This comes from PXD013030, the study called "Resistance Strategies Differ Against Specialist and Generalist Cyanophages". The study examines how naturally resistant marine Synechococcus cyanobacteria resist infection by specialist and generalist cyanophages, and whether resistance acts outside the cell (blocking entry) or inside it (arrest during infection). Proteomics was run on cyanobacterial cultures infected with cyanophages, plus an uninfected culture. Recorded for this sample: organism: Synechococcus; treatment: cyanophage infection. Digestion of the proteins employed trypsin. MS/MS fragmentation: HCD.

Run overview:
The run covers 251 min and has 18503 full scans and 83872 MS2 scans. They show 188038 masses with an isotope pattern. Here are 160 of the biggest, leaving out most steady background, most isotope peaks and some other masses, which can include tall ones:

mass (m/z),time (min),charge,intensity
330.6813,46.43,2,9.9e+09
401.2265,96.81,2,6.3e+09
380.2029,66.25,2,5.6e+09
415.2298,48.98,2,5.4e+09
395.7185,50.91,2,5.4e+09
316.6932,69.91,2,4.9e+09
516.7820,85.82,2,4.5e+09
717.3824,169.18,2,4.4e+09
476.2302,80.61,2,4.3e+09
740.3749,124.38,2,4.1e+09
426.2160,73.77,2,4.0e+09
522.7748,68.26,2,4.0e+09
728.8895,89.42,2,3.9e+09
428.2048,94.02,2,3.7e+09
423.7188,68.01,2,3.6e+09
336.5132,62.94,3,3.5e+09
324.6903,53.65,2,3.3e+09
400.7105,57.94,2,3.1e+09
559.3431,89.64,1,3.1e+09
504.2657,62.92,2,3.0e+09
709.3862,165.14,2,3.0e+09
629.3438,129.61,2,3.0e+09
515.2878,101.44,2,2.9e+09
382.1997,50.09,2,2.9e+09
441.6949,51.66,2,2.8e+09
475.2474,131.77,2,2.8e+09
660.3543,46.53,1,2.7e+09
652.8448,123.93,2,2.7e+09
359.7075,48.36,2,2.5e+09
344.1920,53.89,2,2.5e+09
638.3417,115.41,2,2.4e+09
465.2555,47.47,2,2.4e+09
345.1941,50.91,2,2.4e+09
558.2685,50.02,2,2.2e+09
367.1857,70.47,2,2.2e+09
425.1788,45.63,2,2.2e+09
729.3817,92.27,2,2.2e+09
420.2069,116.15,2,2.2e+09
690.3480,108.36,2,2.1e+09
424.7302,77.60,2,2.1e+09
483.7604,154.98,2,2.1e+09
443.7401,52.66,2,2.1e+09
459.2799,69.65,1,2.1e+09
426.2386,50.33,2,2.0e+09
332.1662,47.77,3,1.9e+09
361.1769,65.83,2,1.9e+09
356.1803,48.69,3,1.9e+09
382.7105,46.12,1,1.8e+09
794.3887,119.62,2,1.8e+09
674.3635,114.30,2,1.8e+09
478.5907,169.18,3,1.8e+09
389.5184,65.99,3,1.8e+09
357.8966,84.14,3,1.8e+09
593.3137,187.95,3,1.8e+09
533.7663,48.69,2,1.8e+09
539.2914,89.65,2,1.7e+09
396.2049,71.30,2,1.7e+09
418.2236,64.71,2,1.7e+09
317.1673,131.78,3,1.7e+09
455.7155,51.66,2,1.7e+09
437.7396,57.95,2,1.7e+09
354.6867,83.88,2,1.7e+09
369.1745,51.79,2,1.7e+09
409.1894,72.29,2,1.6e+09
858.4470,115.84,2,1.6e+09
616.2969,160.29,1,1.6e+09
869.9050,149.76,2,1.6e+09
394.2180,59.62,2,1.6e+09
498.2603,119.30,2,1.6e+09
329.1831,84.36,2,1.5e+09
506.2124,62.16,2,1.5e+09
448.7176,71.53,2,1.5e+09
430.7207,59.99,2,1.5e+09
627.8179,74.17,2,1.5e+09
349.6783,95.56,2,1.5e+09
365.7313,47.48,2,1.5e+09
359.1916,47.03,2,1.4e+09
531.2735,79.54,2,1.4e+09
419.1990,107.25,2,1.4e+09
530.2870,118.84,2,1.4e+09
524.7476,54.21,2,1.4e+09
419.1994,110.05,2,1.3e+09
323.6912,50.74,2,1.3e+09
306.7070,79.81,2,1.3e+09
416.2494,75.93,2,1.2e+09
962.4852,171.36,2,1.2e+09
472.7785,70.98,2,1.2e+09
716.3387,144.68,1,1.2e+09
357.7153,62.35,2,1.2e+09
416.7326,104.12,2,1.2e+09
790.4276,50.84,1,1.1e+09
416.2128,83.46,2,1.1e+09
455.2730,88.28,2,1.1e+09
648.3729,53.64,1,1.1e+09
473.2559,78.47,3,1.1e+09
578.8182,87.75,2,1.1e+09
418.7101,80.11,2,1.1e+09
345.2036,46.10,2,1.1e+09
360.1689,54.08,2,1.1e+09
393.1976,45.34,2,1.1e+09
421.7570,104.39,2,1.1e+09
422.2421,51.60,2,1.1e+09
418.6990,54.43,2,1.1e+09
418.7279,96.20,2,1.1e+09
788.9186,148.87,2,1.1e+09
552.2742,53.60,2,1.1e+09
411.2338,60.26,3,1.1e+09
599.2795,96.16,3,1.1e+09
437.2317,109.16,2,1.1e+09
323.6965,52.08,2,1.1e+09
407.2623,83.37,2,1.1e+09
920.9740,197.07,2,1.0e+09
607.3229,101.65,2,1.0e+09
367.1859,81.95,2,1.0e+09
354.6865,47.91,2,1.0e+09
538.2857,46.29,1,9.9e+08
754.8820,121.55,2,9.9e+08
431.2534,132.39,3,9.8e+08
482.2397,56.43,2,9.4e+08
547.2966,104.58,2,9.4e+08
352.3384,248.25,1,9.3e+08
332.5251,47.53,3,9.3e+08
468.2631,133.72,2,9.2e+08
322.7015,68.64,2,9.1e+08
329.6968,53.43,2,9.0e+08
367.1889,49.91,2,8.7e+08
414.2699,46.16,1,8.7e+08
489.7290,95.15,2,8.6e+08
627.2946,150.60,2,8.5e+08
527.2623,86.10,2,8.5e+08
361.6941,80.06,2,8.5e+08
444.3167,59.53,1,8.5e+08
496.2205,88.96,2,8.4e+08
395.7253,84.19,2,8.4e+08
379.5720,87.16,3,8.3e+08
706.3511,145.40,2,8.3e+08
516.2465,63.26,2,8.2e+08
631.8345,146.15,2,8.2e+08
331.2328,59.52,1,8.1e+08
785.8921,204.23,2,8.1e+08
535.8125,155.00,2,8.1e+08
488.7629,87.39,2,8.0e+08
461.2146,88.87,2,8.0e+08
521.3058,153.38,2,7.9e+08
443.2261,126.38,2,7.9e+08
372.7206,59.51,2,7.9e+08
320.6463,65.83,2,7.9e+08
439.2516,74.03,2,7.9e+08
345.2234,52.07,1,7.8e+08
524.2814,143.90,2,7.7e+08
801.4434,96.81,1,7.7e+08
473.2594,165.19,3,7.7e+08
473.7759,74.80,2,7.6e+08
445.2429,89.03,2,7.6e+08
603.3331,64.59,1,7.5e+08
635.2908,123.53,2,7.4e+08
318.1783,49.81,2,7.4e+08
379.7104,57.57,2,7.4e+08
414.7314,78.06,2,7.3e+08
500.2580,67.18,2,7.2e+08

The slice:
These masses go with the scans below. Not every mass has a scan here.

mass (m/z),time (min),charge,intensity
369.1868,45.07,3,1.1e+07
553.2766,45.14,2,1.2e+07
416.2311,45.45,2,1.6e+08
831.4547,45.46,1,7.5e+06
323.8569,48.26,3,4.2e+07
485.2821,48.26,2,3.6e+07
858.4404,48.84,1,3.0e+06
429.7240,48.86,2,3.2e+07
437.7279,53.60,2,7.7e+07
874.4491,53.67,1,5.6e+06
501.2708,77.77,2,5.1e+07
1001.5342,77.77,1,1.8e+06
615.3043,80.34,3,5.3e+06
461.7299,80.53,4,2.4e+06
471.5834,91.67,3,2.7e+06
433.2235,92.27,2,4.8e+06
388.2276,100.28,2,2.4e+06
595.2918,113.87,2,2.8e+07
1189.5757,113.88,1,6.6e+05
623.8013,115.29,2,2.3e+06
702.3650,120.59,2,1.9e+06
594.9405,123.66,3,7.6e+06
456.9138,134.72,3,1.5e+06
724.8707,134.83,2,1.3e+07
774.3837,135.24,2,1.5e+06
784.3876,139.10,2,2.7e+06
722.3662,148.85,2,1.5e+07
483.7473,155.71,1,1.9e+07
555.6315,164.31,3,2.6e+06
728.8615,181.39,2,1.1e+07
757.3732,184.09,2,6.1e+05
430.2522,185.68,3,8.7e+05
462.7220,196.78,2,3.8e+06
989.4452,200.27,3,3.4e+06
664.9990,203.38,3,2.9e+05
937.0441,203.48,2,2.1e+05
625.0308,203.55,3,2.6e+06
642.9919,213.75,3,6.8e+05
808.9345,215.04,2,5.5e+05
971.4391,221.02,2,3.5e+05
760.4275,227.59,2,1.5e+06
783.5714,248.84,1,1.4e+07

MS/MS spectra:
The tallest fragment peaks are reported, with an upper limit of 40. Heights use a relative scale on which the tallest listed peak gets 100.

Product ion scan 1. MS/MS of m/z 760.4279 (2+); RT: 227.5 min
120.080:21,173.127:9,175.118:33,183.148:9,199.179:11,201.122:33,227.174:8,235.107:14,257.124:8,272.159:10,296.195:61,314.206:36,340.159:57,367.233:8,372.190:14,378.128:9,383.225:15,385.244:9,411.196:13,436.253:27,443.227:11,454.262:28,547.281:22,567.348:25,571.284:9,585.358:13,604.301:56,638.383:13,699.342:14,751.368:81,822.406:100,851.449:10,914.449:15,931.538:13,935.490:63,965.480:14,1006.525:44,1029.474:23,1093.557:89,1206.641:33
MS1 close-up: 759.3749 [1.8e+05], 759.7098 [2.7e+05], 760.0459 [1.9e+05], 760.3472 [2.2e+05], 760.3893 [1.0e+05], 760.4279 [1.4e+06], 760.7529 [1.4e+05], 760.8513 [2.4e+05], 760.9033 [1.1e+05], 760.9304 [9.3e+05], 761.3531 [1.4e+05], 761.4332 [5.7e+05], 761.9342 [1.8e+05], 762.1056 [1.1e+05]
Proposed sequence: ISILSALAFGGTVDR (prob. 99%)
Assigned peaks: 822.406 [y8] | 1093.557 [y11] | 751.368 [y7] | 935.490 [y9] | 296.195 [b3-H2O] | 604.301 [y6] | 1006.525 [y10] | 314.206 [b3] | 175.118 [y1] | 1206.641 [y12] | 201.122 [b2] | 567.348 [b6-H2O] | 547.281 [y5] | 120.080 [F immonium] | 372.190 [y3-NH3] | 585.358 [b6] | 199.179 [int IL-CO] | 272.159 [int LSA] | 385.244 [int ILSA] | 173.127 [a2] | 227.174 [int IL]

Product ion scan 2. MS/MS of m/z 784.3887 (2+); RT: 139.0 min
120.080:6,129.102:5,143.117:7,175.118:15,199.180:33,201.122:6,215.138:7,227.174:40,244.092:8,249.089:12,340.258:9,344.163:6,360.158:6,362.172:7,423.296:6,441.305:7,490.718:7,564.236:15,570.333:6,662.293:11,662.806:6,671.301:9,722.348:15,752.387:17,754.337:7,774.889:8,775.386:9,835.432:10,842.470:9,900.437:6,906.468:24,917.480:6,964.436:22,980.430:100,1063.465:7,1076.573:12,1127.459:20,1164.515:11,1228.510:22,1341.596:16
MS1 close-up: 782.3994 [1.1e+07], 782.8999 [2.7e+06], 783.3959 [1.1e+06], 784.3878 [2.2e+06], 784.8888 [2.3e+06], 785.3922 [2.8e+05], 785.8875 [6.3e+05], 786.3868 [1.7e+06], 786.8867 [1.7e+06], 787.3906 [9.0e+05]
Proposed sequence: LILTM(ox)PESM(diox)SIER (prob. 80%) or something else (prob. 20%)
Assigned peaks: 980.430 [y8] | 227.174 [b2] | 199.180 [a2] | 1228.510 [y10] | 1127.459 [y9] | 752.387 [parent-CH4SO 2+] | 1341.596 [y11] | 564.236 [y9 2+] | 175.118 [y1] | 249.089 [int TM(ox)] | 1164.515 [y10-CH4SO] | 662.293 [y11-H2O 2+] | 775.386 [parent-H2O 2+] | 671.301 [y11 2+] | 340.258 [b3] | 215.138 [int LT] | 441.305 [b4] | 1063.465 [y9-CH4SO] | 754.337 [y6] | 362.172 [int LTM(ox)] | 490.718 [y8 2+] | 423.296 [b4-H2O] | 344.163 [int LTM(ox)-H2O] | 570.333 [b5-H2O] | 201.122 [int SI]

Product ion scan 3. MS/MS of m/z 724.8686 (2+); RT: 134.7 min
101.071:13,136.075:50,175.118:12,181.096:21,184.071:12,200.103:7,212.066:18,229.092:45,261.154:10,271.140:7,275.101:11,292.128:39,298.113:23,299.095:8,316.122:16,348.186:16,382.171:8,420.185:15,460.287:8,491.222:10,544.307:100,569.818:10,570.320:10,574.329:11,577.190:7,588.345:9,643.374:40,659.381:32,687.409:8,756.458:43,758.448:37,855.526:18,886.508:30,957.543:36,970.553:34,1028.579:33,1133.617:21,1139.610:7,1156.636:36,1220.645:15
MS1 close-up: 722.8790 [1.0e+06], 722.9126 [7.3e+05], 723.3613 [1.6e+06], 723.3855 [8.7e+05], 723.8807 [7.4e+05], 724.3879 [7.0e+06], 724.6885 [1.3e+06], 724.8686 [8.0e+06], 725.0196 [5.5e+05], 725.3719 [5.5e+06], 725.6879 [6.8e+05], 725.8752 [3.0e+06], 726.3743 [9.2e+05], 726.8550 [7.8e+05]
Proposed sequence: NNSYDVIVPVSGGK (prob. 99%)
Assigned peaks: 544.307 [y6] | 136.075 [Y immonium] | 229.092 [b2] | 756.458 [y8] | 643.374 [y7] | 970.553 [y10] | 298.113 [b3-H2O] | 1133.617 [y11] | 212.066 [b2-NH3] | 855.526 [y9] | 316.122 [b3] | 348.186 [y4] | 1220.645 [y12] | 261.154 [y3] | 299.095 [b3-NH3] | 577.190 [b5-NH3]
Another precursor seems to contribute: YQQAAQVAQALTR, 2+, precursor 724.39. Ions: 175.118 [y1] | 292.128 [b2] | 420.185 [b3] | 460.287 [y4] | 491.222 [b4] | 588.345 [y5] | 659.381 [y6] | 758.448 [y7] | 886.508 [y8] | 957.543 [y9] | 1028.579 [y10] | 1156.636 [y11]

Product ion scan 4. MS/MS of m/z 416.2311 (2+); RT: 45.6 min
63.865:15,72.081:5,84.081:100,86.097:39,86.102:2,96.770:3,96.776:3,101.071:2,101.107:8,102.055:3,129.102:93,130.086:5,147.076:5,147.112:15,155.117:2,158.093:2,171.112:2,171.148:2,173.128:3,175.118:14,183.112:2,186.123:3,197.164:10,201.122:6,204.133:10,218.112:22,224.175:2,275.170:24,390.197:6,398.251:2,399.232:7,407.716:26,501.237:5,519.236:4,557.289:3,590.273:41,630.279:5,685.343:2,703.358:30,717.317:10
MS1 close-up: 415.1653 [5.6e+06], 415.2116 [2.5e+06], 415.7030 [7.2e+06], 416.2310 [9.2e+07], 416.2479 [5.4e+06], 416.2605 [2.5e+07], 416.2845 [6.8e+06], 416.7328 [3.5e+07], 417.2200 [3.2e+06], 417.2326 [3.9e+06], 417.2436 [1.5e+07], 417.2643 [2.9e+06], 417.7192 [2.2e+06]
Proposed sequence: KLAEDAGK (prob. 99%)
Assigned peaks: 84.081 [K-NH3 immonium] | 129.102 [y1-H2O] | 590.273 [y6] | 86.097 [L/I immonium] | 703.358 [y7] | 407.716 [parent-NH3 2+] | 275.170 [y3] | 147.112 [y1] | 204.133 [y2] | 101.107 [a1] | 390.197 [y4] | 130.086 [y1-NH3] | 519.236 [y5] | 102.055 [E immonium] | 557.289 [b5] | 186.123 [y2-H2O] | 685.343 [b7] | 224.175 [b2-H2O]

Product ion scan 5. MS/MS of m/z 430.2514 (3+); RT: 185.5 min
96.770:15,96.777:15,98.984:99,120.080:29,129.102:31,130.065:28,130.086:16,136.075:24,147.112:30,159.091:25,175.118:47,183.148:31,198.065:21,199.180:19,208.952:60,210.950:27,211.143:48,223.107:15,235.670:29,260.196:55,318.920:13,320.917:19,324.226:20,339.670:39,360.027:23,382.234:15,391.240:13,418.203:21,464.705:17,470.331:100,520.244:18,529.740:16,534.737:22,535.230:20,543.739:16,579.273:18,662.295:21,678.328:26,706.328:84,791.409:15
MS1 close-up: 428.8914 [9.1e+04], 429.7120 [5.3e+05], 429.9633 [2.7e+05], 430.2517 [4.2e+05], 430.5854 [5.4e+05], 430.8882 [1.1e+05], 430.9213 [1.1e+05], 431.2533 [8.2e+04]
Proposed sequence: FRDTWIPLLK (prob. 99%)
Assigned peaks: 470.331 [y4] | 706.328 [b5] | 260.196 [y2] | 129.102 [y1-H2O] | 147.112 [y1] | 120.080 [F immonium] | 235.670 [y4 2+] | 678.328 [a5] | 159.091 [W immonium] | 324.226 [int IPL] | 520.244 [b4] | 130.086 [y1-NH3]

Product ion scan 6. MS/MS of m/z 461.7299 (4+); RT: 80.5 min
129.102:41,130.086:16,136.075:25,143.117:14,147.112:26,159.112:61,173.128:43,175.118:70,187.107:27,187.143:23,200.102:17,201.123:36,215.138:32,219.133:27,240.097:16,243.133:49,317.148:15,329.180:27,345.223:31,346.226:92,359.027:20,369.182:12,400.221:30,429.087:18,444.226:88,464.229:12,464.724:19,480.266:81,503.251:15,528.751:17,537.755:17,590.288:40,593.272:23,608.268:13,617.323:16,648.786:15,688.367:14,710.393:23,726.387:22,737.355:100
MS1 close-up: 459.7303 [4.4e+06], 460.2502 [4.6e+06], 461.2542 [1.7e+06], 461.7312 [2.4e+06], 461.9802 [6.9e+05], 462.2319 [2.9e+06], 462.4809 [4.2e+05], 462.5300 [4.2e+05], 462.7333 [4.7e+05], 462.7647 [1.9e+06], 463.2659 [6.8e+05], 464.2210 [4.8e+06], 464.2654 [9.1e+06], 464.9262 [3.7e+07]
Proposed sequence: TVQALEQEQEAHPAHR (prob. 99%)
Assigned peaks: 480.266 [y4] | 175.118 [y1] | 173.128 [a2] | 201.123 [b2] | 400.221 [b4] | 329.180 [b3] | 593.272 [y10-NH3 2+] | 464.724 [y8-NH3 2+] | 537.755 [y9 2+] | 528.751 [y9-H2O 2+] | 617.323 [y5] | 688.367 [y6] | 464.229 [y8-H2O 2+]

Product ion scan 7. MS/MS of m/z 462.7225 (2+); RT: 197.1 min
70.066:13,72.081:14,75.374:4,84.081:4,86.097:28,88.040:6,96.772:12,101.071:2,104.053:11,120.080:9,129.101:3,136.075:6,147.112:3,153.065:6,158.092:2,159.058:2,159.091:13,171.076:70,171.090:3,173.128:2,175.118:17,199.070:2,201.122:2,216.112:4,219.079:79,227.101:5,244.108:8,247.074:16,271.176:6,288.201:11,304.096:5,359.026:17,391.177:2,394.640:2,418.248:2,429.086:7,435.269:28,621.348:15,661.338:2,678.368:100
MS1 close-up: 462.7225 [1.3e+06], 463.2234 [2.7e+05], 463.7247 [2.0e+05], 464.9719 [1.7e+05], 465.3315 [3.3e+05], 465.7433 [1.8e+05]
Proposed sequence: DMGWFLR (prob. 99%)
Assigned peaks: 678.368 [y5] | 219.079 [a2] | 86.097 [L/I immonium] | 435.269 [y3] | 175.118 [y1] | 247.074 [b2] | 621.348 [y4] | 159.091 [W immonium] | 288.201 [y2] | 104.053 [M immonium] | 120.080 [F immonium] | 244.108 [int GW] | 271.176 [y2-NH3] | 88.040 [a1] | 304.096 [b3] | 216.112 [int GW-CO] | 661.338 [y5-NH3] | 391.177 [int GWF] | 158.092 [y1-NH3]

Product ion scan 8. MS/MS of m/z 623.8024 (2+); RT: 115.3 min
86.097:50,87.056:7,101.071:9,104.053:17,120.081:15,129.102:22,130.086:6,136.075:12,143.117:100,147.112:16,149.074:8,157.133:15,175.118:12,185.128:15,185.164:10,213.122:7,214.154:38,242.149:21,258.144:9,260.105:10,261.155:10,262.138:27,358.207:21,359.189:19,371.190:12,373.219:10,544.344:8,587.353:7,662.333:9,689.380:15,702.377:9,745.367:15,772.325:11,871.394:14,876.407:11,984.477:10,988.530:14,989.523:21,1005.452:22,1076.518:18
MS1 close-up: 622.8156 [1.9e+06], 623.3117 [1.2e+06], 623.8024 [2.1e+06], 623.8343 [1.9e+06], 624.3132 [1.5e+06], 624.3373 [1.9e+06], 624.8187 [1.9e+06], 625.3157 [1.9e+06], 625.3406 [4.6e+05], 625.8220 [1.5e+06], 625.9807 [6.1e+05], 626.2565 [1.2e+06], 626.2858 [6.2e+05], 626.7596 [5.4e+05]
Proposed sequence: (cam)-LAEMGITDPDK (prob. 70%) or something else (prob. 30%)
Assigned peaks: 143.117 [a1] | 86.097 [L/I immonium] | 214.154 [a2] | 262.138 [y2] | 1005.452 [y9] | 129.102 [y1-H2O] | 242.149 [b2] | 359.189 [y3] | 104.053 [M immonium] | 147.112 [y1] | 745.367 [y7] | 371.190 [b3] | 876.407 [y8] | 130.086 [y1-NH3]

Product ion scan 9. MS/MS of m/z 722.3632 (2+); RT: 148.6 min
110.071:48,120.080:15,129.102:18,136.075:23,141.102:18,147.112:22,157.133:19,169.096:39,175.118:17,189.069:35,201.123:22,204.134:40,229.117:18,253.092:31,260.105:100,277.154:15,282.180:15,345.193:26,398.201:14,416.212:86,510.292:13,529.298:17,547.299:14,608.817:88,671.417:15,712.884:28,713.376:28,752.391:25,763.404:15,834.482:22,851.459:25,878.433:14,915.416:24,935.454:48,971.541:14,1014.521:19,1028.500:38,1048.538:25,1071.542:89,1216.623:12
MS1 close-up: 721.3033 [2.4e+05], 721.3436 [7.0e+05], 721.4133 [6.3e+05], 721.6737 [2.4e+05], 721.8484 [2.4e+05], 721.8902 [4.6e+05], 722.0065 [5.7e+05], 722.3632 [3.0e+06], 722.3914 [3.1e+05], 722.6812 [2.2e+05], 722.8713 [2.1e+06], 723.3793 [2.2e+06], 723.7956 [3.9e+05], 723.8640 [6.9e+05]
Proposed sequence: MGAIGYVNQSYIK (prob. 90%)
Assigned peaks: 260.105 [b3] | 1071.542 [y9] | 189.069 [b2] | 851.459 [y7] | 752.391 [y6] | 136.075 [Y immonium] | 147.112 [y1] | 1014.521 [y8] | 129.102 [y1-H2O] | 510.292 [y4]

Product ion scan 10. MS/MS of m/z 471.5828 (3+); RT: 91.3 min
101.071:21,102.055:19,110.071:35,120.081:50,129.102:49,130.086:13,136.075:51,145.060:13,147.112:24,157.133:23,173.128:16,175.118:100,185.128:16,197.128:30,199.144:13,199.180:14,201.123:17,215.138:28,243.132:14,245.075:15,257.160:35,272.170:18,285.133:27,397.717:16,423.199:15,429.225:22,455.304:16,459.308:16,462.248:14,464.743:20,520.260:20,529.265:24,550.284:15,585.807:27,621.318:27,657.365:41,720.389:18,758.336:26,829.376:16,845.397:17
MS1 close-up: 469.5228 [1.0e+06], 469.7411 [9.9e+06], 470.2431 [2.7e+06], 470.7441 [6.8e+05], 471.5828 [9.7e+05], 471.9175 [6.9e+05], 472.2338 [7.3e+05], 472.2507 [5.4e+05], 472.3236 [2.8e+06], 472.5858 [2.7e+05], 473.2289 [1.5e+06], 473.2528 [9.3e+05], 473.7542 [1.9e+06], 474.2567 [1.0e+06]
Proposed sequence: ELLEAHVAATGSSK (prob. 99%)
Assigned peaks: 129.102 [y1-H2O] | 110.071 [H immonium] | 215.138 [a2] | 585.807 [y12 2+] | 621.318 [y7] | 529.265 [y11 2+] | 147.112 [y1] | 429.225 [y9 2+] | 520.260 [y11-H2O 2+] | 464.743 [y10 2+] | 102.055 [a1] | 720.389 [y8] | 550.284 [y6] | 243.132 [b2] | 130.086 [y1-NH3]

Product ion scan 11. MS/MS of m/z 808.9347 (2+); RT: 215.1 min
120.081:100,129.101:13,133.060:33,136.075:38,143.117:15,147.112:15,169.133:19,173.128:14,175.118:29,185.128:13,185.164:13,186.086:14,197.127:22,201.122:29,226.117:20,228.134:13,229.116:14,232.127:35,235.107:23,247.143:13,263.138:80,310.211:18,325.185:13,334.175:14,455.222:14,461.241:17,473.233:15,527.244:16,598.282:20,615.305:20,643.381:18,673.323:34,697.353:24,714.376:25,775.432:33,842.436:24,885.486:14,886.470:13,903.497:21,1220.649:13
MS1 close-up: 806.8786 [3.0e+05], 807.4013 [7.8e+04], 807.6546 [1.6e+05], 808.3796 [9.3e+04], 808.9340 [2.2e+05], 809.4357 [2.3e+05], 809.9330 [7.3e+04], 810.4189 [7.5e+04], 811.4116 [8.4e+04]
Proposed sequence: ANSSLAAVQPVLSFVN (prob. 90%)
Assigned peaks: 120.081 [F immonium] | 232.127 [y2] | 133.060 [y1] | 775.432 [y7] | 201.122 [int SL] | 714.376 [b8] | 697.353 [b8-NH3] | 842.436 [b9] | 235.107 [int SF] | 197.127 [int PV] | 903.497 [y8] | 598.282 [b7-NH3] | 615.305 [b7] | 226.117 [int QP] | 169.133 [int PV-CO] | 643.381 [int PVLSFV] | 310.211 [int PVL] | 527.244 [b6-NH3] | 473.233 [b5] | 455.222 [b5-H2O] | 334.175 [int SFV] | 885.486 [y8-H2O] | 186.086 [b2] | 173.128 [int SL-CO] | 886.470 [y8-NH3] | 247.143 [int FV] | 325.185 [int VQP] | 185.128 [int LA] | 1220.649 [b13-H2O] | 228.134 [int VQ]

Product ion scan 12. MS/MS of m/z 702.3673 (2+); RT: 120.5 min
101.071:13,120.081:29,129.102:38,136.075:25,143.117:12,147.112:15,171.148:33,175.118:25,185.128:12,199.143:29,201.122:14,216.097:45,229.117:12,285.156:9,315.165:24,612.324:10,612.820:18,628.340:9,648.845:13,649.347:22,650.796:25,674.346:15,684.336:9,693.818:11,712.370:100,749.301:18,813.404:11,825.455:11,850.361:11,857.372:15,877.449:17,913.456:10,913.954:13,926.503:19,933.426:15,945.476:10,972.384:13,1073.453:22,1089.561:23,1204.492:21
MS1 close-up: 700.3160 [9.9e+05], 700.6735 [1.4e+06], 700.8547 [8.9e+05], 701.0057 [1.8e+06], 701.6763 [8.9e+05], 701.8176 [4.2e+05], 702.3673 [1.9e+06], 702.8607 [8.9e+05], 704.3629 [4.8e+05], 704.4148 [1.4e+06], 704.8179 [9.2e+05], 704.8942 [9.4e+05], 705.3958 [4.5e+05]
Proposed sequence: SQVYTIPSPGAQR (prob. 98%)
Assigned peaks: 712.370 [y7] | 216.097 [b2] | 136.075 [Y immonium] | 175.118 [y1] | 315.165 [b3] | 1089.561 [y10] | 926.503 [y9] | 674.346 [b6-H2O] | 101.071 [Q immonium] | 825.455 [y8]

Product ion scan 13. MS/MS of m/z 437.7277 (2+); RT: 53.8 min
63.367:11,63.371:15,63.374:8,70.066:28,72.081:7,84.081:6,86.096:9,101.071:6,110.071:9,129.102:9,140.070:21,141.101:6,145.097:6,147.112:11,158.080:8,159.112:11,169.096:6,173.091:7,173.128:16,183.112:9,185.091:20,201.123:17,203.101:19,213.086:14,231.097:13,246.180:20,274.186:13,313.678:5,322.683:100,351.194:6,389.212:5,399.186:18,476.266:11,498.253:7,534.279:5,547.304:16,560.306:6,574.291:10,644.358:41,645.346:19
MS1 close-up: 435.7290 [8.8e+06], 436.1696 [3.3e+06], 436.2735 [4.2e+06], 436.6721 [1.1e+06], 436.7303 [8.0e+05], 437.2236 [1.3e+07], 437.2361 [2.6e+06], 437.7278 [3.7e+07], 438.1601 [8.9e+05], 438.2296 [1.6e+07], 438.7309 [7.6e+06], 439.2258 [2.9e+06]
Proposed sequence: ETPATEVK (prob. 99%)
Assigned peaks: 322.683 [y6 2+] | 644.358 [y6] | 70.066 [P immonium] | 246.180 [y2] | 203.101 [a2] | 399.186 [b4] | 547.304 [y5] | 213.086 [b2-H2O] | 231.097 [b2] | 476.266 [y4] | 147.112 [y1] | 129.102 [y1-H2O] | 173.091 [int AT] | 498.253 [int PATEV] | 72.081 [V immonium] | 169.096 [int PA] | 84.081 [K-NH3 immonium] | 141.101 [int PA-CO] | 145.097 [int AT-CO] | 313.678 [y6-H2O 2+]

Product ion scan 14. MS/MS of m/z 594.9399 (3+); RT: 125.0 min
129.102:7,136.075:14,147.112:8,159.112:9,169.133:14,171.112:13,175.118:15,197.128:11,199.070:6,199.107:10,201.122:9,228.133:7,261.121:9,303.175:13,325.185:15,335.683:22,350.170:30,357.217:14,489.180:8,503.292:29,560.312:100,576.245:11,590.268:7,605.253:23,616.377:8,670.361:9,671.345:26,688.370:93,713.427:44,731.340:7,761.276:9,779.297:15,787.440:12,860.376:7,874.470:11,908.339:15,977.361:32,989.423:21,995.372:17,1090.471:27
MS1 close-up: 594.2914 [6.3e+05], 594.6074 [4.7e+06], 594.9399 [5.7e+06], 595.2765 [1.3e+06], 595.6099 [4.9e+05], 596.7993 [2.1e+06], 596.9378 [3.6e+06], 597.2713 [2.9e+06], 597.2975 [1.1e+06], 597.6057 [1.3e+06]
Proposed sequence: no confident match

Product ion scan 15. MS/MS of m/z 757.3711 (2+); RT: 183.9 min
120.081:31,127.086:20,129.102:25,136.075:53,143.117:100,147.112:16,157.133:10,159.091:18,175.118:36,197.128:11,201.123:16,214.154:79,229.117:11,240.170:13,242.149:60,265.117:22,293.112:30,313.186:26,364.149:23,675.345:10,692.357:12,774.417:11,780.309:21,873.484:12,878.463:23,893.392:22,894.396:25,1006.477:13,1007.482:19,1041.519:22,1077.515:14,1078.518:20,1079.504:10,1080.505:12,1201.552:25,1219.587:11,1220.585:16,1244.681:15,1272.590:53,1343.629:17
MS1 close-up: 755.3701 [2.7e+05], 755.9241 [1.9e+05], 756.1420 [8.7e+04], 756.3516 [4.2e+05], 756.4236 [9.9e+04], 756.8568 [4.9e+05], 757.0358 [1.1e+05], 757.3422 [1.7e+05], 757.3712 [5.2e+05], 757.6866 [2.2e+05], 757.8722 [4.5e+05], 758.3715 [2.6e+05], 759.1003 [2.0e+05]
Proposed sequence: (cam)-LAAC(cam)YMESLASLK (prob. 65%) or something else (prob. 35%)
Assigned peaks: 143.117 [a1] | 214.154 [a2] | 242.149 [b2] | 1272.590 [y11] | 136.075 [Y immonium] | 313.186 [b3] | 129.102 [y1-H2O] | 1201.552 [y10] | 878.463 [y8] | 1041.519 [y9] | 1343.629 [y12] | 201.123 [int SL] | 147.112 [y1]

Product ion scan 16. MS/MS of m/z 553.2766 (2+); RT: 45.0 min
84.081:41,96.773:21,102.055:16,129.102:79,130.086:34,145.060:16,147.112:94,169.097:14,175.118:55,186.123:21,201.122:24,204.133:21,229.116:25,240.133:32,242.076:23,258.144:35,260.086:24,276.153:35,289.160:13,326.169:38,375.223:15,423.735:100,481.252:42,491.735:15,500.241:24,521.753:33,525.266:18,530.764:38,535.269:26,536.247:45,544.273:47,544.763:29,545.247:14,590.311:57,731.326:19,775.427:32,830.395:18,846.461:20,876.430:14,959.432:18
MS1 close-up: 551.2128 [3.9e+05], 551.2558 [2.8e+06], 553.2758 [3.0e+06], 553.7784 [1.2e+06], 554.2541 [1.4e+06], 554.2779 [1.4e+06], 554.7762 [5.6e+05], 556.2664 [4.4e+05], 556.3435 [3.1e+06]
Proposed sequence: GSDAK(cam)SQVEK (prob. 90%)
Assigned peaks: 423.735 [y7 2+] | 147.112 [y1] | 129.102 [y1-H2O] | 590.311 [y5] | 544.273 [parent-H2O 2+] | 481.252 [y8 2+] | 84.081 [K-NH3 immonium] | 258.144 [y2-H2O] | 276.153 [y2] | 130.086 [y1-NH3] | 775.427 [y6] | 544.763 [parent-NH3 2+] | 229.116 [int VE] | 260.086 [b3] | 201.122 [int VE-CO] | 242.076 [b3-H2O] | 846.461 [y7] | 731.326 [b7] | 830.395 [b8] | 959.432 [b9] | 102.055 [E immonium] | 145.060 [b2] | 375.223 [y3]

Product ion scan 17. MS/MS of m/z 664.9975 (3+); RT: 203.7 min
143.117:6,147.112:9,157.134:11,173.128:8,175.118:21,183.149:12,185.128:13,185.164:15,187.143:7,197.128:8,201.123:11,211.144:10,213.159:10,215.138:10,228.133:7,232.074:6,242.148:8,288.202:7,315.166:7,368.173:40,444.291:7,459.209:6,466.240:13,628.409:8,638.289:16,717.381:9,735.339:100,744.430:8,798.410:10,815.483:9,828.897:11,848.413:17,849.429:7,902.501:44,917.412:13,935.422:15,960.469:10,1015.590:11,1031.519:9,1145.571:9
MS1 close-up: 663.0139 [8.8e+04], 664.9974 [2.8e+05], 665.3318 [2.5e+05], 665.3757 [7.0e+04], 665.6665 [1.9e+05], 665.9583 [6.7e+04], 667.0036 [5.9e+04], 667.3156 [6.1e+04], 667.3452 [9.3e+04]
Proposed sequence: AGVLC(cam)EAFSPILPGDYQR (prob. 90%)
Assigned peaks: 735.339 [y6] | 368.173 [y6 2+] | 175.118 [y1] | 638.289 [y5] | 185.164 [int VL-CO] | 935.422 [b9] | 466.240 [y3] | 917.412 [b9-H2O] | 183.149 [int PI-CO] | 213.159 [int VL] | 211.144 [int PI] | 1145.571 [b11] | 228.133 [b3]

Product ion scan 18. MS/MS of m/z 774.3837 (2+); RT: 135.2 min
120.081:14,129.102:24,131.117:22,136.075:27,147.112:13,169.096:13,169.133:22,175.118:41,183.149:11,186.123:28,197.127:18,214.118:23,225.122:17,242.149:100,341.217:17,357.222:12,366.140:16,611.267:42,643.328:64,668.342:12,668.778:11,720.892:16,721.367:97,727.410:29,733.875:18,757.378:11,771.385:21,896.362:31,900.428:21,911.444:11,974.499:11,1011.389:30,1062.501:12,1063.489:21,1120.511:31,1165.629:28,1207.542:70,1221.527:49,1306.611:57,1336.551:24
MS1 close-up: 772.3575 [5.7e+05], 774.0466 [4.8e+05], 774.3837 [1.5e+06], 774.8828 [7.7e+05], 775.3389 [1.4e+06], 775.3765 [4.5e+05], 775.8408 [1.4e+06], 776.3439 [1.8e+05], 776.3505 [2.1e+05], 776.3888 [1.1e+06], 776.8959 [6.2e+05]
Proposed sequence: LQVSGYEQPGWQR (prob. 99%)
Assigned peaks: 242.149 [b2] | 1207.542 [y10] | 643.328 [y5] | 1306.611 [y11] | 175.118 [y1] | 1120.511 [y9] | 136.075 [Y immonium] | 1063.489 [y8] | 900.428 [y7] | 771.385 [y6] | 225.122 [b2-NH3] | 341.217 [b3]
Another precursor seems to contribute: NVDPLDGGGQFC(cam)DR, 2+, precursor 775.34. Ions: 214.118 [b2] | 896.362 [y8] | 1011.389 [y9] | 1221.527 [y11] | 1336.551 [y12]

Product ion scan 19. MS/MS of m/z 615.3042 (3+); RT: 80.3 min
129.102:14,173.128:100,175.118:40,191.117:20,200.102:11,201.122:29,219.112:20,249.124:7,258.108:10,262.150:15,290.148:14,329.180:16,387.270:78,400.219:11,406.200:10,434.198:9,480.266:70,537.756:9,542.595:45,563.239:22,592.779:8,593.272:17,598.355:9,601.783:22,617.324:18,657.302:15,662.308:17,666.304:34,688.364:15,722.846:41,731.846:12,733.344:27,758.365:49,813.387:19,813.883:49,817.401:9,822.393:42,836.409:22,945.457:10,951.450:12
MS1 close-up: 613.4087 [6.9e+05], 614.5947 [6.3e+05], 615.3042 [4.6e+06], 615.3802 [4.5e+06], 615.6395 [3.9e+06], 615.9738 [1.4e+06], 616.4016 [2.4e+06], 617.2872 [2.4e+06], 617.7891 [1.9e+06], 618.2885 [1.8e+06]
Same neutral mass as scan 6, at another charge and at about the same time. Shared peaks include scan 6's b2, b3, b4, y1, y4, y5, y6 and y9 2+.
Proposed sequence: TVQALEQEQEAHPAHR (prob. 99%)
Assigned peaks: 173.128 [a2] | 480.266 [y4] | 758.365 [y13 2+] | 813.883 [y14-NH3 2+] | 822.393 [y14 2+] | 722.846 [y12 2+] | 175.118 [y1] | 666.304 [y11 2+] | 201.122 [b2] | 601.783 [y10 2+] | 813.387 [y14-H2O 2+] | 617.324 [y5] | 593.272 [y10-NH3 2+] | 329.180 [b3] | 657.302 [y11-H2O 2+] | 688.364 [y6] | 200.102 [int QA] | 400.219 [b4] | 945.457 [y8] | 258.108 [int EQ] | 537.756 [y9 2+] | 817.401 [y7] | 592.779 [y10-H2O 2+]

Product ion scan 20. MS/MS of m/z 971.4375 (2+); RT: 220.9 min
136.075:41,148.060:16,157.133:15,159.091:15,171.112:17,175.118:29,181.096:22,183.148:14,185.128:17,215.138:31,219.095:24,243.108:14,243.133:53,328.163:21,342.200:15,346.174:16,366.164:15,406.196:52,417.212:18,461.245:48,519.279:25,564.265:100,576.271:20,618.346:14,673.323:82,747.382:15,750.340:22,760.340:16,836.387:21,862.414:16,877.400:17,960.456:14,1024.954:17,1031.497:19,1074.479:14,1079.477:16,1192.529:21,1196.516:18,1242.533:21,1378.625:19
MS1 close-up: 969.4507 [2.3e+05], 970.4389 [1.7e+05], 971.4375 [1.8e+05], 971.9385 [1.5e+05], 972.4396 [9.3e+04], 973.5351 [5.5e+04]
Proposed sequence: IEYIVEDGASDWPTFAE (prob. 99%)
Assigned peaks: 564.265 [y5] | 243.133 [b2] | 406.196 [b3] | 136.075 [Y immonium] | 215.138 [a2] | 519.279 [b4] | 219.095 [y2] | 750.340 [y6] | 1192.529 [b11] | 328.163 [int PTF-H2O] | 417.212 [int PTFA] | 346.174 [int PTF] | 148.060 [y1] | 862.414 [b7] | 342.200 [int IVE] | 159.091 [W immonium] | 366.164 [y3] | 747.382 [b6] | 618.346 [b5]

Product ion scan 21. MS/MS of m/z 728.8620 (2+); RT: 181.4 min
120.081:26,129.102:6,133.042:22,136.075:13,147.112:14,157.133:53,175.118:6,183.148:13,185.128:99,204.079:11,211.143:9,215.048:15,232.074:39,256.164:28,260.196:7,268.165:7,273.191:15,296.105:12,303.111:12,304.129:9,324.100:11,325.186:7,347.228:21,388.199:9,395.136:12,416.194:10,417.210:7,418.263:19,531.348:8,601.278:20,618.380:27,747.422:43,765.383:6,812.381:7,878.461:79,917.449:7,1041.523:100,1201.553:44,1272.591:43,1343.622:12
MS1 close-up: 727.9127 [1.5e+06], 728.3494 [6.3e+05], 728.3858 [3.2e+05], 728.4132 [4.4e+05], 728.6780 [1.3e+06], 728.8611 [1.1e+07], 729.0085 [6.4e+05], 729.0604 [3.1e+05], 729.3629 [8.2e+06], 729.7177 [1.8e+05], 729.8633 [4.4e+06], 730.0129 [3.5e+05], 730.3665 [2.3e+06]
Proposed sequence: LAAC(cam)YMESLASLK (prob. 99%)
Assigned peaks: 1041.523 [y9] | 185.128 [b2] | 878.461 [y8] | 157.133 [a2] | 1201.553 [y10] | 1272.591 [y11] | 747.422 [y7] | 232.074 [int AC(cam)] | 256.164 [b3] | 618.380 [y6] | 133.042 [C(cam) immonium] | 347.228 [y3] | 601.278 [y10 2+] | 418.263 [y4] | 147.112 [y1] | 136.075 [Y immonium] | 296.105 [int C(cam)Y-CO] | 1343.622 [y12] | 303.111 [int AAC(cam)] | 395.136 [int AC(cam)Y] | 324.100 [int C(cam)Y] | 204.079 [int AC(cam)-CO] | 416.194 [b4] | 388.199 [a4] | 531.348 [y5] | 260.196 [y2] | 129.102 [y1-H2O]

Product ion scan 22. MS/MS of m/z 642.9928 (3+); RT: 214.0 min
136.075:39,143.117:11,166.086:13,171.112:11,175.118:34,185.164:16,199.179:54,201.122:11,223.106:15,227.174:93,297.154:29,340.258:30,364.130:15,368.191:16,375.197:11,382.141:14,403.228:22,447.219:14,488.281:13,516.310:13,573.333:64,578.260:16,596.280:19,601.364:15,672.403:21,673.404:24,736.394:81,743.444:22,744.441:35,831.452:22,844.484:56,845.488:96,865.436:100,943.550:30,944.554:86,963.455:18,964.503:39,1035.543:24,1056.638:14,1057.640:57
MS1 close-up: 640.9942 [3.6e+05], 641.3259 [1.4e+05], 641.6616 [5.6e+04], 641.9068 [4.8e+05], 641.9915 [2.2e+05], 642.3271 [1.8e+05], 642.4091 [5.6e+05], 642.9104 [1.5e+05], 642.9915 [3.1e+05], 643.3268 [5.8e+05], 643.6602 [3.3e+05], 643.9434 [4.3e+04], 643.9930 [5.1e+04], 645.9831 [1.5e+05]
Proposed sequence: MSYLTPAQAVEYGLIDR (prob. 99%)
Assigned peaks: 865.436 [y7] | 736.394 [y6] | 573.333 [y5] | 136.075 [Y immonium] | 964.503 [y8] | 175.118 [y1] | 297.154 [int PAQ] | 1035.543 [y9] | 403.228 [y3] | 963.455 [b9] | 578.260 [b5-H2O] | 368.191 [int PAQA] | 364.130 [b3-H2O] | 382.141 [b3] | 516.310 [y4]
Another precursor seems to contribute: LLIVTAALLAER, 2+, precursor 641.91. Ions: 227.174 [b2] | 340.258 [b3] | 375.197 [y3] | 488.281 [y4] | 601.364 [y5] | 672.403 [y6] | 844.484 [y8] | 943.550 [y9] | 1056.638 [y10]

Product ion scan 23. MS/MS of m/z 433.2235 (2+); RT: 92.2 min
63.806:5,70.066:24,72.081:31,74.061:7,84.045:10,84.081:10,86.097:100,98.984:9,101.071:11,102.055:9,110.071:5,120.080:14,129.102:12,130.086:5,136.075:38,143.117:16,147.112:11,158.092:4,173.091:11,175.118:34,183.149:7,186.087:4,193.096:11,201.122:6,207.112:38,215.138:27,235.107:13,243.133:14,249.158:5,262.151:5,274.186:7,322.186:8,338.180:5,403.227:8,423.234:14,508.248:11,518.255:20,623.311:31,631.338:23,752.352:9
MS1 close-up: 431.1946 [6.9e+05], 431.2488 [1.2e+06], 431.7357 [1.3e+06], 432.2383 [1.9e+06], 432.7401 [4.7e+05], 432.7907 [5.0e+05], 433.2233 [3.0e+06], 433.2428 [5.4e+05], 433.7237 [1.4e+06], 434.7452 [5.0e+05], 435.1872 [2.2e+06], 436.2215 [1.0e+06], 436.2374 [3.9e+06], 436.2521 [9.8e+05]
Proposed sequence: IEDYGLR (prob. 75%) or something else (prob. 25%)
Assigned peaks: 86.097 [L/I immonium] | 136.075 [Y immonium] | 175.118 [y1] | 623.311 [y5] | 215.138 [a2] | 243.133 [b2] | 84.045 [E-H2O immonium] | 752.352 [y6] | 102.055 [E immonium] | 158.092 [y1-NH3]

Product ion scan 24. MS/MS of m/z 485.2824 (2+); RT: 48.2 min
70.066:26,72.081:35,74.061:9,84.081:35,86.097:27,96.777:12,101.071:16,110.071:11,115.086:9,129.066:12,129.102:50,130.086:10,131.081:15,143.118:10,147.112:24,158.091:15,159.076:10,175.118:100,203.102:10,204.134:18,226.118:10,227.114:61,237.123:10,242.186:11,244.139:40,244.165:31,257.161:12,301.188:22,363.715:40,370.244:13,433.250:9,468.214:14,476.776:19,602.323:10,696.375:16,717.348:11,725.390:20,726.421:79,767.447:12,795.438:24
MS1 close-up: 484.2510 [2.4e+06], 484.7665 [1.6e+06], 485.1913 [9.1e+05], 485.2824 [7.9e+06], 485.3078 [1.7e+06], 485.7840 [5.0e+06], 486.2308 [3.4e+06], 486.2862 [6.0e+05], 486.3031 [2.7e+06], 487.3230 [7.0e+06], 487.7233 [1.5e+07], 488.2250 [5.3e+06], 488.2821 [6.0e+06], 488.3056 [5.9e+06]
Proposed sequence: SRPQQVVR (prob. 85%) or something else (prob. 15%)
Assigned peaks: 175.118 [y1] | 726.421 [y6] | 227.114 [b2-NH3] | 363.715 [y6 2+] | 244.139 [b2] | 72.081 [V immonium] | 70.066 [P immonium] | 795.438 [b7] | 696.375 [b6] | 101.071 [Q immonium] | 158.091 [y1-NH3] | 257.161 [y2-NH3] | 767.447 [a7] | 226.118 [int PQ] | 433.250 [y7-NH3 2+]

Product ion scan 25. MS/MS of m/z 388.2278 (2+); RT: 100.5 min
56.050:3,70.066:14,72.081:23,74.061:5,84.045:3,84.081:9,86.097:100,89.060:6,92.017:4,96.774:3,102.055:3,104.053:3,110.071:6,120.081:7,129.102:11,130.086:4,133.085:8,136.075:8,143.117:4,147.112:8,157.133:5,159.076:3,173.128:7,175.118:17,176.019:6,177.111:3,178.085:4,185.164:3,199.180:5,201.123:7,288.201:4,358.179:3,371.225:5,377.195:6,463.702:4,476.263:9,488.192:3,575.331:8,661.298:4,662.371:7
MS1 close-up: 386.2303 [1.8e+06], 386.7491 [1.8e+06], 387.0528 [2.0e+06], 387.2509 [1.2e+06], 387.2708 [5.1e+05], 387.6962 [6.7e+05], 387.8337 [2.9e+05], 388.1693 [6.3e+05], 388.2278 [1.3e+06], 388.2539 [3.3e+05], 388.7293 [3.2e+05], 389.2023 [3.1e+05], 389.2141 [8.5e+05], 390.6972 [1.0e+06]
Proposed sequence: LSVVMAR (prob. 98%)
Assigned peaks: 86.097 [L/I immonium] | 72.081 [V immonium] | 175.118 [y1] | 476.263 [y4] | 575.331 [y5] | 201.123 [b2] | 173.128 [a2] | 377.195 [y3] | 104.053 [M immonium]

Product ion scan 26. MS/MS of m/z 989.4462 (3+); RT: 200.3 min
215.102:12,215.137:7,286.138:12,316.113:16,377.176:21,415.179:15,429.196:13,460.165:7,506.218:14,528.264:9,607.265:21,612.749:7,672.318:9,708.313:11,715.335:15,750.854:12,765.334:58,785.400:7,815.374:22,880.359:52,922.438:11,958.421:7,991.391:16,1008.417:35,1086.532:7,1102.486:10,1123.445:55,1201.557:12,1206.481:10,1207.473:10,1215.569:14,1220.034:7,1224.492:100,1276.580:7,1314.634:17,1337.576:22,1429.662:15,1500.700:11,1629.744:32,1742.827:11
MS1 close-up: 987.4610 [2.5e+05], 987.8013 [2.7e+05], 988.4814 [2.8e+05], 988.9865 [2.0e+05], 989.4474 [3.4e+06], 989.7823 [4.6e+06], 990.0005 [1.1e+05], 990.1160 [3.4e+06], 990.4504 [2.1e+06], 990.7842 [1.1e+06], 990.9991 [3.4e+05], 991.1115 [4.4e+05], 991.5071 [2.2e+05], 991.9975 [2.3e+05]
Proposed sequence: VDAELDDSLKDIDAEITDQDGTTESDR (prob. 99%)
Assigned peaks: 1224.492 [y11] | 765.334 [y7] | 1123.445 [y10] | 880.359 [y8] | 1008.417 [y9] | 1629.744 [b15] | 815.374 [b15 2+] | 1337.576 [y12] | 607.265 [y5] | 377.176 [y3] | 1314.634 [b12] | 991.391 [y9-NH3] | 316.113 [int DAE] | 415.179 [b4] | 715.335 [b13 2+] | 1429.662 [b13] | 506.218 [y4] | 429.196 [int DAEL] | 215.102 [b2] | 750.854 [b14 2+] | 286.138 [b3] | 1201.557 [b11] | 708.313 [y6] | 1742.827 [b16] | 922.438 [b17 2+] | 1500.700 [b14] | 1207.473 [y11-NH3] | 1206.481 [y11-H2O] | 528.264 [b5] | 1220.034 [y22 2+] | 215.137 [int IT] | 1276.580 [y23 2+] | 612.749 [y11 2+] | 1086.532 [b10] | 460.165 [int TDQD]

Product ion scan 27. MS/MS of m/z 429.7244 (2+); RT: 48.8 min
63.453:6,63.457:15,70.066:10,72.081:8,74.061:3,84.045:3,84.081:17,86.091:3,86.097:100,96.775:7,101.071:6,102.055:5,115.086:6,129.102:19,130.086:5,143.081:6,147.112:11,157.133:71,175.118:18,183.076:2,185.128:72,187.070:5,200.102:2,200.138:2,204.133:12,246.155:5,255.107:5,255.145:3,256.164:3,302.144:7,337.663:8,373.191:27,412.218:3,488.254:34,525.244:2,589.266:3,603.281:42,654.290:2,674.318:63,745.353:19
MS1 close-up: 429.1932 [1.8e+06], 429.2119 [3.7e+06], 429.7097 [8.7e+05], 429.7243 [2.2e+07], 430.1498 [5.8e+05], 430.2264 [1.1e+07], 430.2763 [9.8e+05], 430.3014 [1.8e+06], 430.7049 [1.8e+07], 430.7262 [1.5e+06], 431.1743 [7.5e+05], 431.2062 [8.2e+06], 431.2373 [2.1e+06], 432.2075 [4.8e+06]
Proposed sequence: LAAN(deam)GGQAR (prob. 99%)
Assigned peaks: 86.097 [L/I immonium] | 185.128 [b2] | 157.133 [a2] | 674.318 [y7] | 603.281 [y6] | 488.254 [y5] | 745.353 [y8] | 175.118 [y1] | 337.663 [y7 2+] | 302.144 [y6 2+] | 143.081 [int AA] | 101.071 [Q immonium] | 115.086 [int AA-CO] | 246.155 [y2] | 187.070 [int AN(deam)] | 84.045 [Q-NH3 immonium] | 256.164 [b3] | 200.102 [int QA]

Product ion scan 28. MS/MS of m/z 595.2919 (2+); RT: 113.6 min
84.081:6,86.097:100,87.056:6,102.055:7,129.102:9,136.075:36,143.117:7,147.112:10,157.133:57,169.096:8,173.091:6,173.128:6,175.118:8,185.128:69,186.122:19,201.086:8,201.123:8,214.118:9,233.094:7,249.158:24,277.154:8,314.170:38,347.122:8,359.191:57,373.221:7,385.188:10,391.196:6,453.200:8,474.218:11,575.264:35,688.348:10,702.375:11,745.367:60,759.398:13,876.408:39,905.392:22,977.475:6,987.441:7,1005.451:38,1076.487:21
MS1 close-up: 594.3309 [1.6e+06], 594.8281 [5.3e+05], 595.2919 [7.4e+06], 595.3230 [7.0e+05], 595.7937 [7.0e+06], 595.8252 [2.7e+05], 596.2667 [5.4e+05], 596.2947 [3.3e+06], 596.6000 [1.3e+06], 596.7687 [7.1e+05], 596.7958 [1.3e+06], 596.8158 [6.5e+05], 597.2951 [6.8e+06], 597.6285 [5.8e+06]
Proposed sequence: LAEMGITDPDK (prob. 99%)
Assigned peaks: 86.097 [L/I immonium] | 185.128 [b2] | 745.367 [y7] | 359.191 [y3] | 157.133 [a2] | 876.408 [y8] | 314.170 [b3] | 1005.451 [y9] | 575.264 [y5] | 1076.487 [y10] | 474.218 [y4] | 688.348 [y6] | 147.112 [y1] | 129.102 [y1-H2O] | 201.086 [int AE] | 102.055 [E immonium] | 987.441 [y9-H2O] | 173.091 [int AE-CO] | 84.081 [K-NH3 immonium]

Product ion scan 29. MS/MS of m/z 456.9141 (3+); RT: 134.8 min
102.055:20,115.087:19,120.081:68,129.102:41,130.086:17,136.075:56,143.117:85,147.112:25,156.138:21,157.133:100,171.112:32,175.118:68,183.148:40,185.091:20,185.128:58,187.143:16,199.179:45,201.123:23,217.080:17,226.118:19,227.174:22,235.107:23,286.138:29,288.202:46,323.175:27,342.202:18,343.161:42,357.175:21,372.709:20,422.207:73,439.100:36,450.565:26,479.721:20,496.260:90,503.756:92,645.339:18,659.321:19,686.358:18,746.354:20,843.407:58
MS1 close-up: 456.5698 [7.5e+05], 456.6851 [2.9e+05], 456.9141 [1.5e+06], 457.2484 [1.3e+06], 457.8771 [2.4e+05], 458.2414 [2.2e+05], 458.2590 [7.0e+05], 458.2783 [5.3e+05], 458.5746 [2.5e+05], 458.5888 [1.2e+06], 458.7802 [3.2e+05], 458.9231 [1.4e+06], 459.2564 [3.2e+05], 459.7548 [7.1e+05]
Proposed sequence: ALLLDPSYPSHR (prob. 99%)
Assigned peaks: 157.133 [a2] | 496.260 [y4] | 422.207 [y7 2+] | 175.118 [y1] | 185.128 [b2] | 843.407 [y7] | 136.075 [Y immonium] | 479.721 [y8 2+] | 746.354 [y6] | 659.321 [y5] | 342.202 [int LLD]

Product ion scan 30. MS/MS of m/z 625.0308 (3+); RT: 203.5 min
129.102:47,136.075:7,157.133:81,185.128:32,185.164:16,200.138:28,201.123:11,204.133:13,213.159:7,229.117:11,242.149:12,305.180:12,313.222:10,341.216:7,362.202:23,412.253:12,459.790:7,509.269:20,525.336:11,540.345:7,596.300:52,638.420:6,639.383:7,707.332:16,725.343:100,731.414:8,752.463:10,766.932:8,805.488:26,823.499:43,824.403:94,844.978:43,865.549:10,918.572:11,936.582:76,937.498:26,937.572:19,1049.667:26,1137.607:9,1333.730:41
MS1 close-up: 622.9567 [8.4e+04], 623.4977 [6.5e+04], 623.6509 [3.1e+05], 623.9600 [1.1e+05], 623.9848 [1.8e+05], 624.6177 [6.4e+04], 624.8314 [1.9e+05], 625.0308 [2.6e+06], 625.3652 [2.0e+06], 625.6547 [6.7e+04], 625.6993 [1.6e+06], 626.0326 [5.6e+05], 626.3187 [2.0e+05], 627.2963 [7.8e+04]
Proposed sequence: AIGVAKPVSILVESFGTGK (prob. 99%)
Assigned peaks: 725.343 [y7] | 824.403 [y8] | 157.133 [a2] | 936.582 [b10] | 596.300 [y6] | 129.102 [y1-H2O] | 844.978 [y17 2+] | 823.499 [b9] | 1333.730 [y13] | 185.128 [b2] | 200.138 [int AK] | 805.488 [b9-H2O] | 1049.667 [b11] | 937.498 [y9] | 362.202 [y4] | 509.269 [y5] | 185.164 [int LV-CO] | 707.332 [y7-H2O] | 204.133 [y2] | 305.180 [y3] | 412.253 [b5] | 242.149 [b3] | 201.123 [int SI] | 229.117 [int VE] | 525.336 [b11 2+] | 918.572 [b10-H2O] | 313.222 [a4] | 1137.607 [y11] | 731.414 [y14 2+] | 766.932 [y15 2+] | 540.345 [b6] | 213.159 [int LV] | 459.790 [b10-H2O 2+] | 341.216 [b4]

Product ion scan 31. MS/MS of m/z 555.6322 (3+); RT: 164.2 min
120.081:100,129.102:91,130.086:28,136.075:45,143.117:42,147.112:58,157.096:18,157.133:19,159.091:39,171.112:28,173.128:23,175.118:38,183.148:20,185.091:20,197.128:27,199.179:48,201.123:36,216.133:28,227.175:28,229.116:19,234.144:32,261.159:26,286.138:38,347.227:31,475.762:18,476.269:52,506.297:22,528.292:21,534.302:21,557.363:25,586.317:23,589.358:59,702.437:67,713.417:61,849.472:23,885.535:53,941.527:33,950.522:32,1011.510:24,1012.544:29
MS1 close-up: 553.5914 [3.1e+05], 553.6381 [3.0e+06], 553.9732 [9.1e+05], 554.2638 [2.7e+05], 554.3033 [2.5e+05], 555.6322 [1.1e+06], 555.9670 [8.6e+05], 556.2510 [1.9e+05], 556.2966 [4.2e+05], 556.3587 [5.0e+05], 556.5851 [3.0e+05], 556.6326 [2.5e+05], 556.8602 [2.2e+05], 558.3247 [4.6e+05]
Proposed sequence: SKEQIETM(ox)LLELSK (prob. 99%)
Assigned peaks: 129.102 [y1-H2O] | 702.437 [y6] | 589.358 [y5] | 147.112 [y1] | 476.269 [y4] | 950.522 [y8] | 234.144 [y2] | 347.227 [y3] | 216.133 [b2] | 130.086 [y1-NH3] | 849.472 [y7] | 586.317 [b5] | 475.762 [y8 2+]

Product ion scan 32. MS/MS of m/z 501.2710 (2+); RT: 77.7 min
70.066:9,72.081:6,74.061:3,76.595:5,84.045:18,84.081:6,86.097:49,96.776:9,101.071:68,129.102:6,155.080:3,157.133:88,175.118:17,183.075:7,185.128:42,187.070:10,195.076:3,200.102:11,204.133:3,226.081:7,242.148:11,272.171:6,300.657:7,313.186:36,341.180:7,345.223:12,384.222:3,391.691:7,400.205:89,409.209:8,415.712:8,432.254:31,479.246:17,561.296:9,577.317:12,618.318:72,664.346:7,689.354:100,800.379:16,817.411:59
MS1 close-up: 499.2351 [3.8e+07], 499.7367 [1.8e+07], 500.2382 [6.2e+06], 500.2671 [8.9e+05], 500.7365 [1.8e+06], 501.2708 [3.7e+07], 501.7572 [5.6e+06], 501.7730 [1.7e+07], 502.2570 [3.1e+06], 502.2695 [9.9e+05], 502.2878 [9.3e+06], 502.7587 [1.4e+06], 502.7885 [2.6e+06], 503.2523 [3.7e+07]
Proposed sequence: ALQAGESGLR (prob. 99%)
Assigned peaks: 689.354 [y7] | 400.205 [y8-H2O 2+] | 157.133 [a2] | 618.318 [y6] | 101.071 [Q immonium] | 817.411 [y8] | 86.097 [L/I immonium] | 185.128 [b2] | 313.186 [b3] | 432.254 [y4] | 84.045 [E-H2O immonium] | 175.118 [y1] | 800.379 [y8-NH3] | 345.223 [y3] | 242.148 [int LQ] | 200.102 [int QA] | 187.070 [int GE] | 561.296 [y5] | 409.209 [y8 2+] | 300.657 [y6-H2O 2+] | 384.222 [b4]

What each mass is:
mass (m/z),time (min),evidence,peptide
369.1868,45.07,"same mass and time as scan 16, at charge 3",GSDAK(cam)SQVEK
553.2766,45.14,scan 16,GSDAK(cam)SQVEK
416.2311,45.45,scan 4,KLAEDAGK
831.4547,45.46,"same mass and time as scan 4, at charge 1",KLAEDAGK
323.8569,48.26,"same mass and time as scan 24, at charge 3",SRPQQVVR
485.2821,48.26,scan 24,SRPQQVVR
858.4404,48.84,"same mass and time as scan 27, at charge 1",LAAN(deam)GGQAR
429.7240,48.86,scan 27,LAAN(deam)GGQAR
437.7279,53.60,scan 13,ETPATEVK
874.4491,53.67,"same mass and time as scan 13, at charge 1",ETPATEVK
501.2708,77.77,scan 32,ALQAGESGLR
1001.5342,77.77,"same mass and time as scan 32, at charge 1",ALQAGESGLR
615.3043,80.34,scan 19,TVQALEQEQEAHPAHR
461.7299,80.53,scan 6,TVQALEQEQEAHPAHR
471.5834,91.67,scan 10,ELLEAHVAATGSSK
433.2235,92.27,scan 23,IEDYGLR (uncertain)
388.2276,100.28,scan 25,LSVVMAR
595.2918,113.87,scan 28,LAEMGITDPDK
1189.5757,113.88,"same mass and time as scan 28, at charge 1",LAEMGITDPDK
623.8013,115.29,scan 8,(cam)-LAEMGITDPDK (uncertain)
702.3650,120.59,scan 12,SQVYTIPSPGAQR
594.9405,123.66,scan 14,no label
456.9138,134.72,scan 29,ALLLDPSYPSHR
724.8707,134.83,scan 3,NNSYDVIVPVSGGK
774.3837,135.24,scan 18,LQVSGYEQPGWQR
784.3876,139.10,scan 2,LILTM(ox)PESM(diox)SIER (uncertain)
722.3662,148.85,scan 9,MGAIGYVNQSYIK
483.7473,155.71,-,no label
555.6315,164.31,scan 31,SKEQIETM(ox)LLELSK
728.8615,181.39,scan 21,LAAC(cam)YMESLASLK
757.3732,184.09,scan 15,(cam)-LAAC(cam)YMESLASLK (uncertain)
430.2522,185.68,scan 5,FRDTWIPLLK
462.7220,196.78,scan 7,DMGWFLR
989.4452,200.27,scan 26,VDAELDDSLKDIDAEITDQDGTTESDR
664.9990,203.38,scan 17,AGVLC(cam)EAFSPILPGDYQR
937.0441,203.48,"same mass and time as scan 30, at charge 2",AIGVAKPVSILVESFGTGK
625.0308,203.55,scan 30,AIGVAKPVSILVESFGTGK
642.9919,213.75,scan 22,MSYLTPAQAVEYGLIDR
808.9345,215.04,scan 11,ANSSLAAVQPVLSFVN
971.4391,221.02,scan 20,IEYIVEDGASDWPTFAE
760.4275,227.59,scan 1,ISILSALAFGGTVDR
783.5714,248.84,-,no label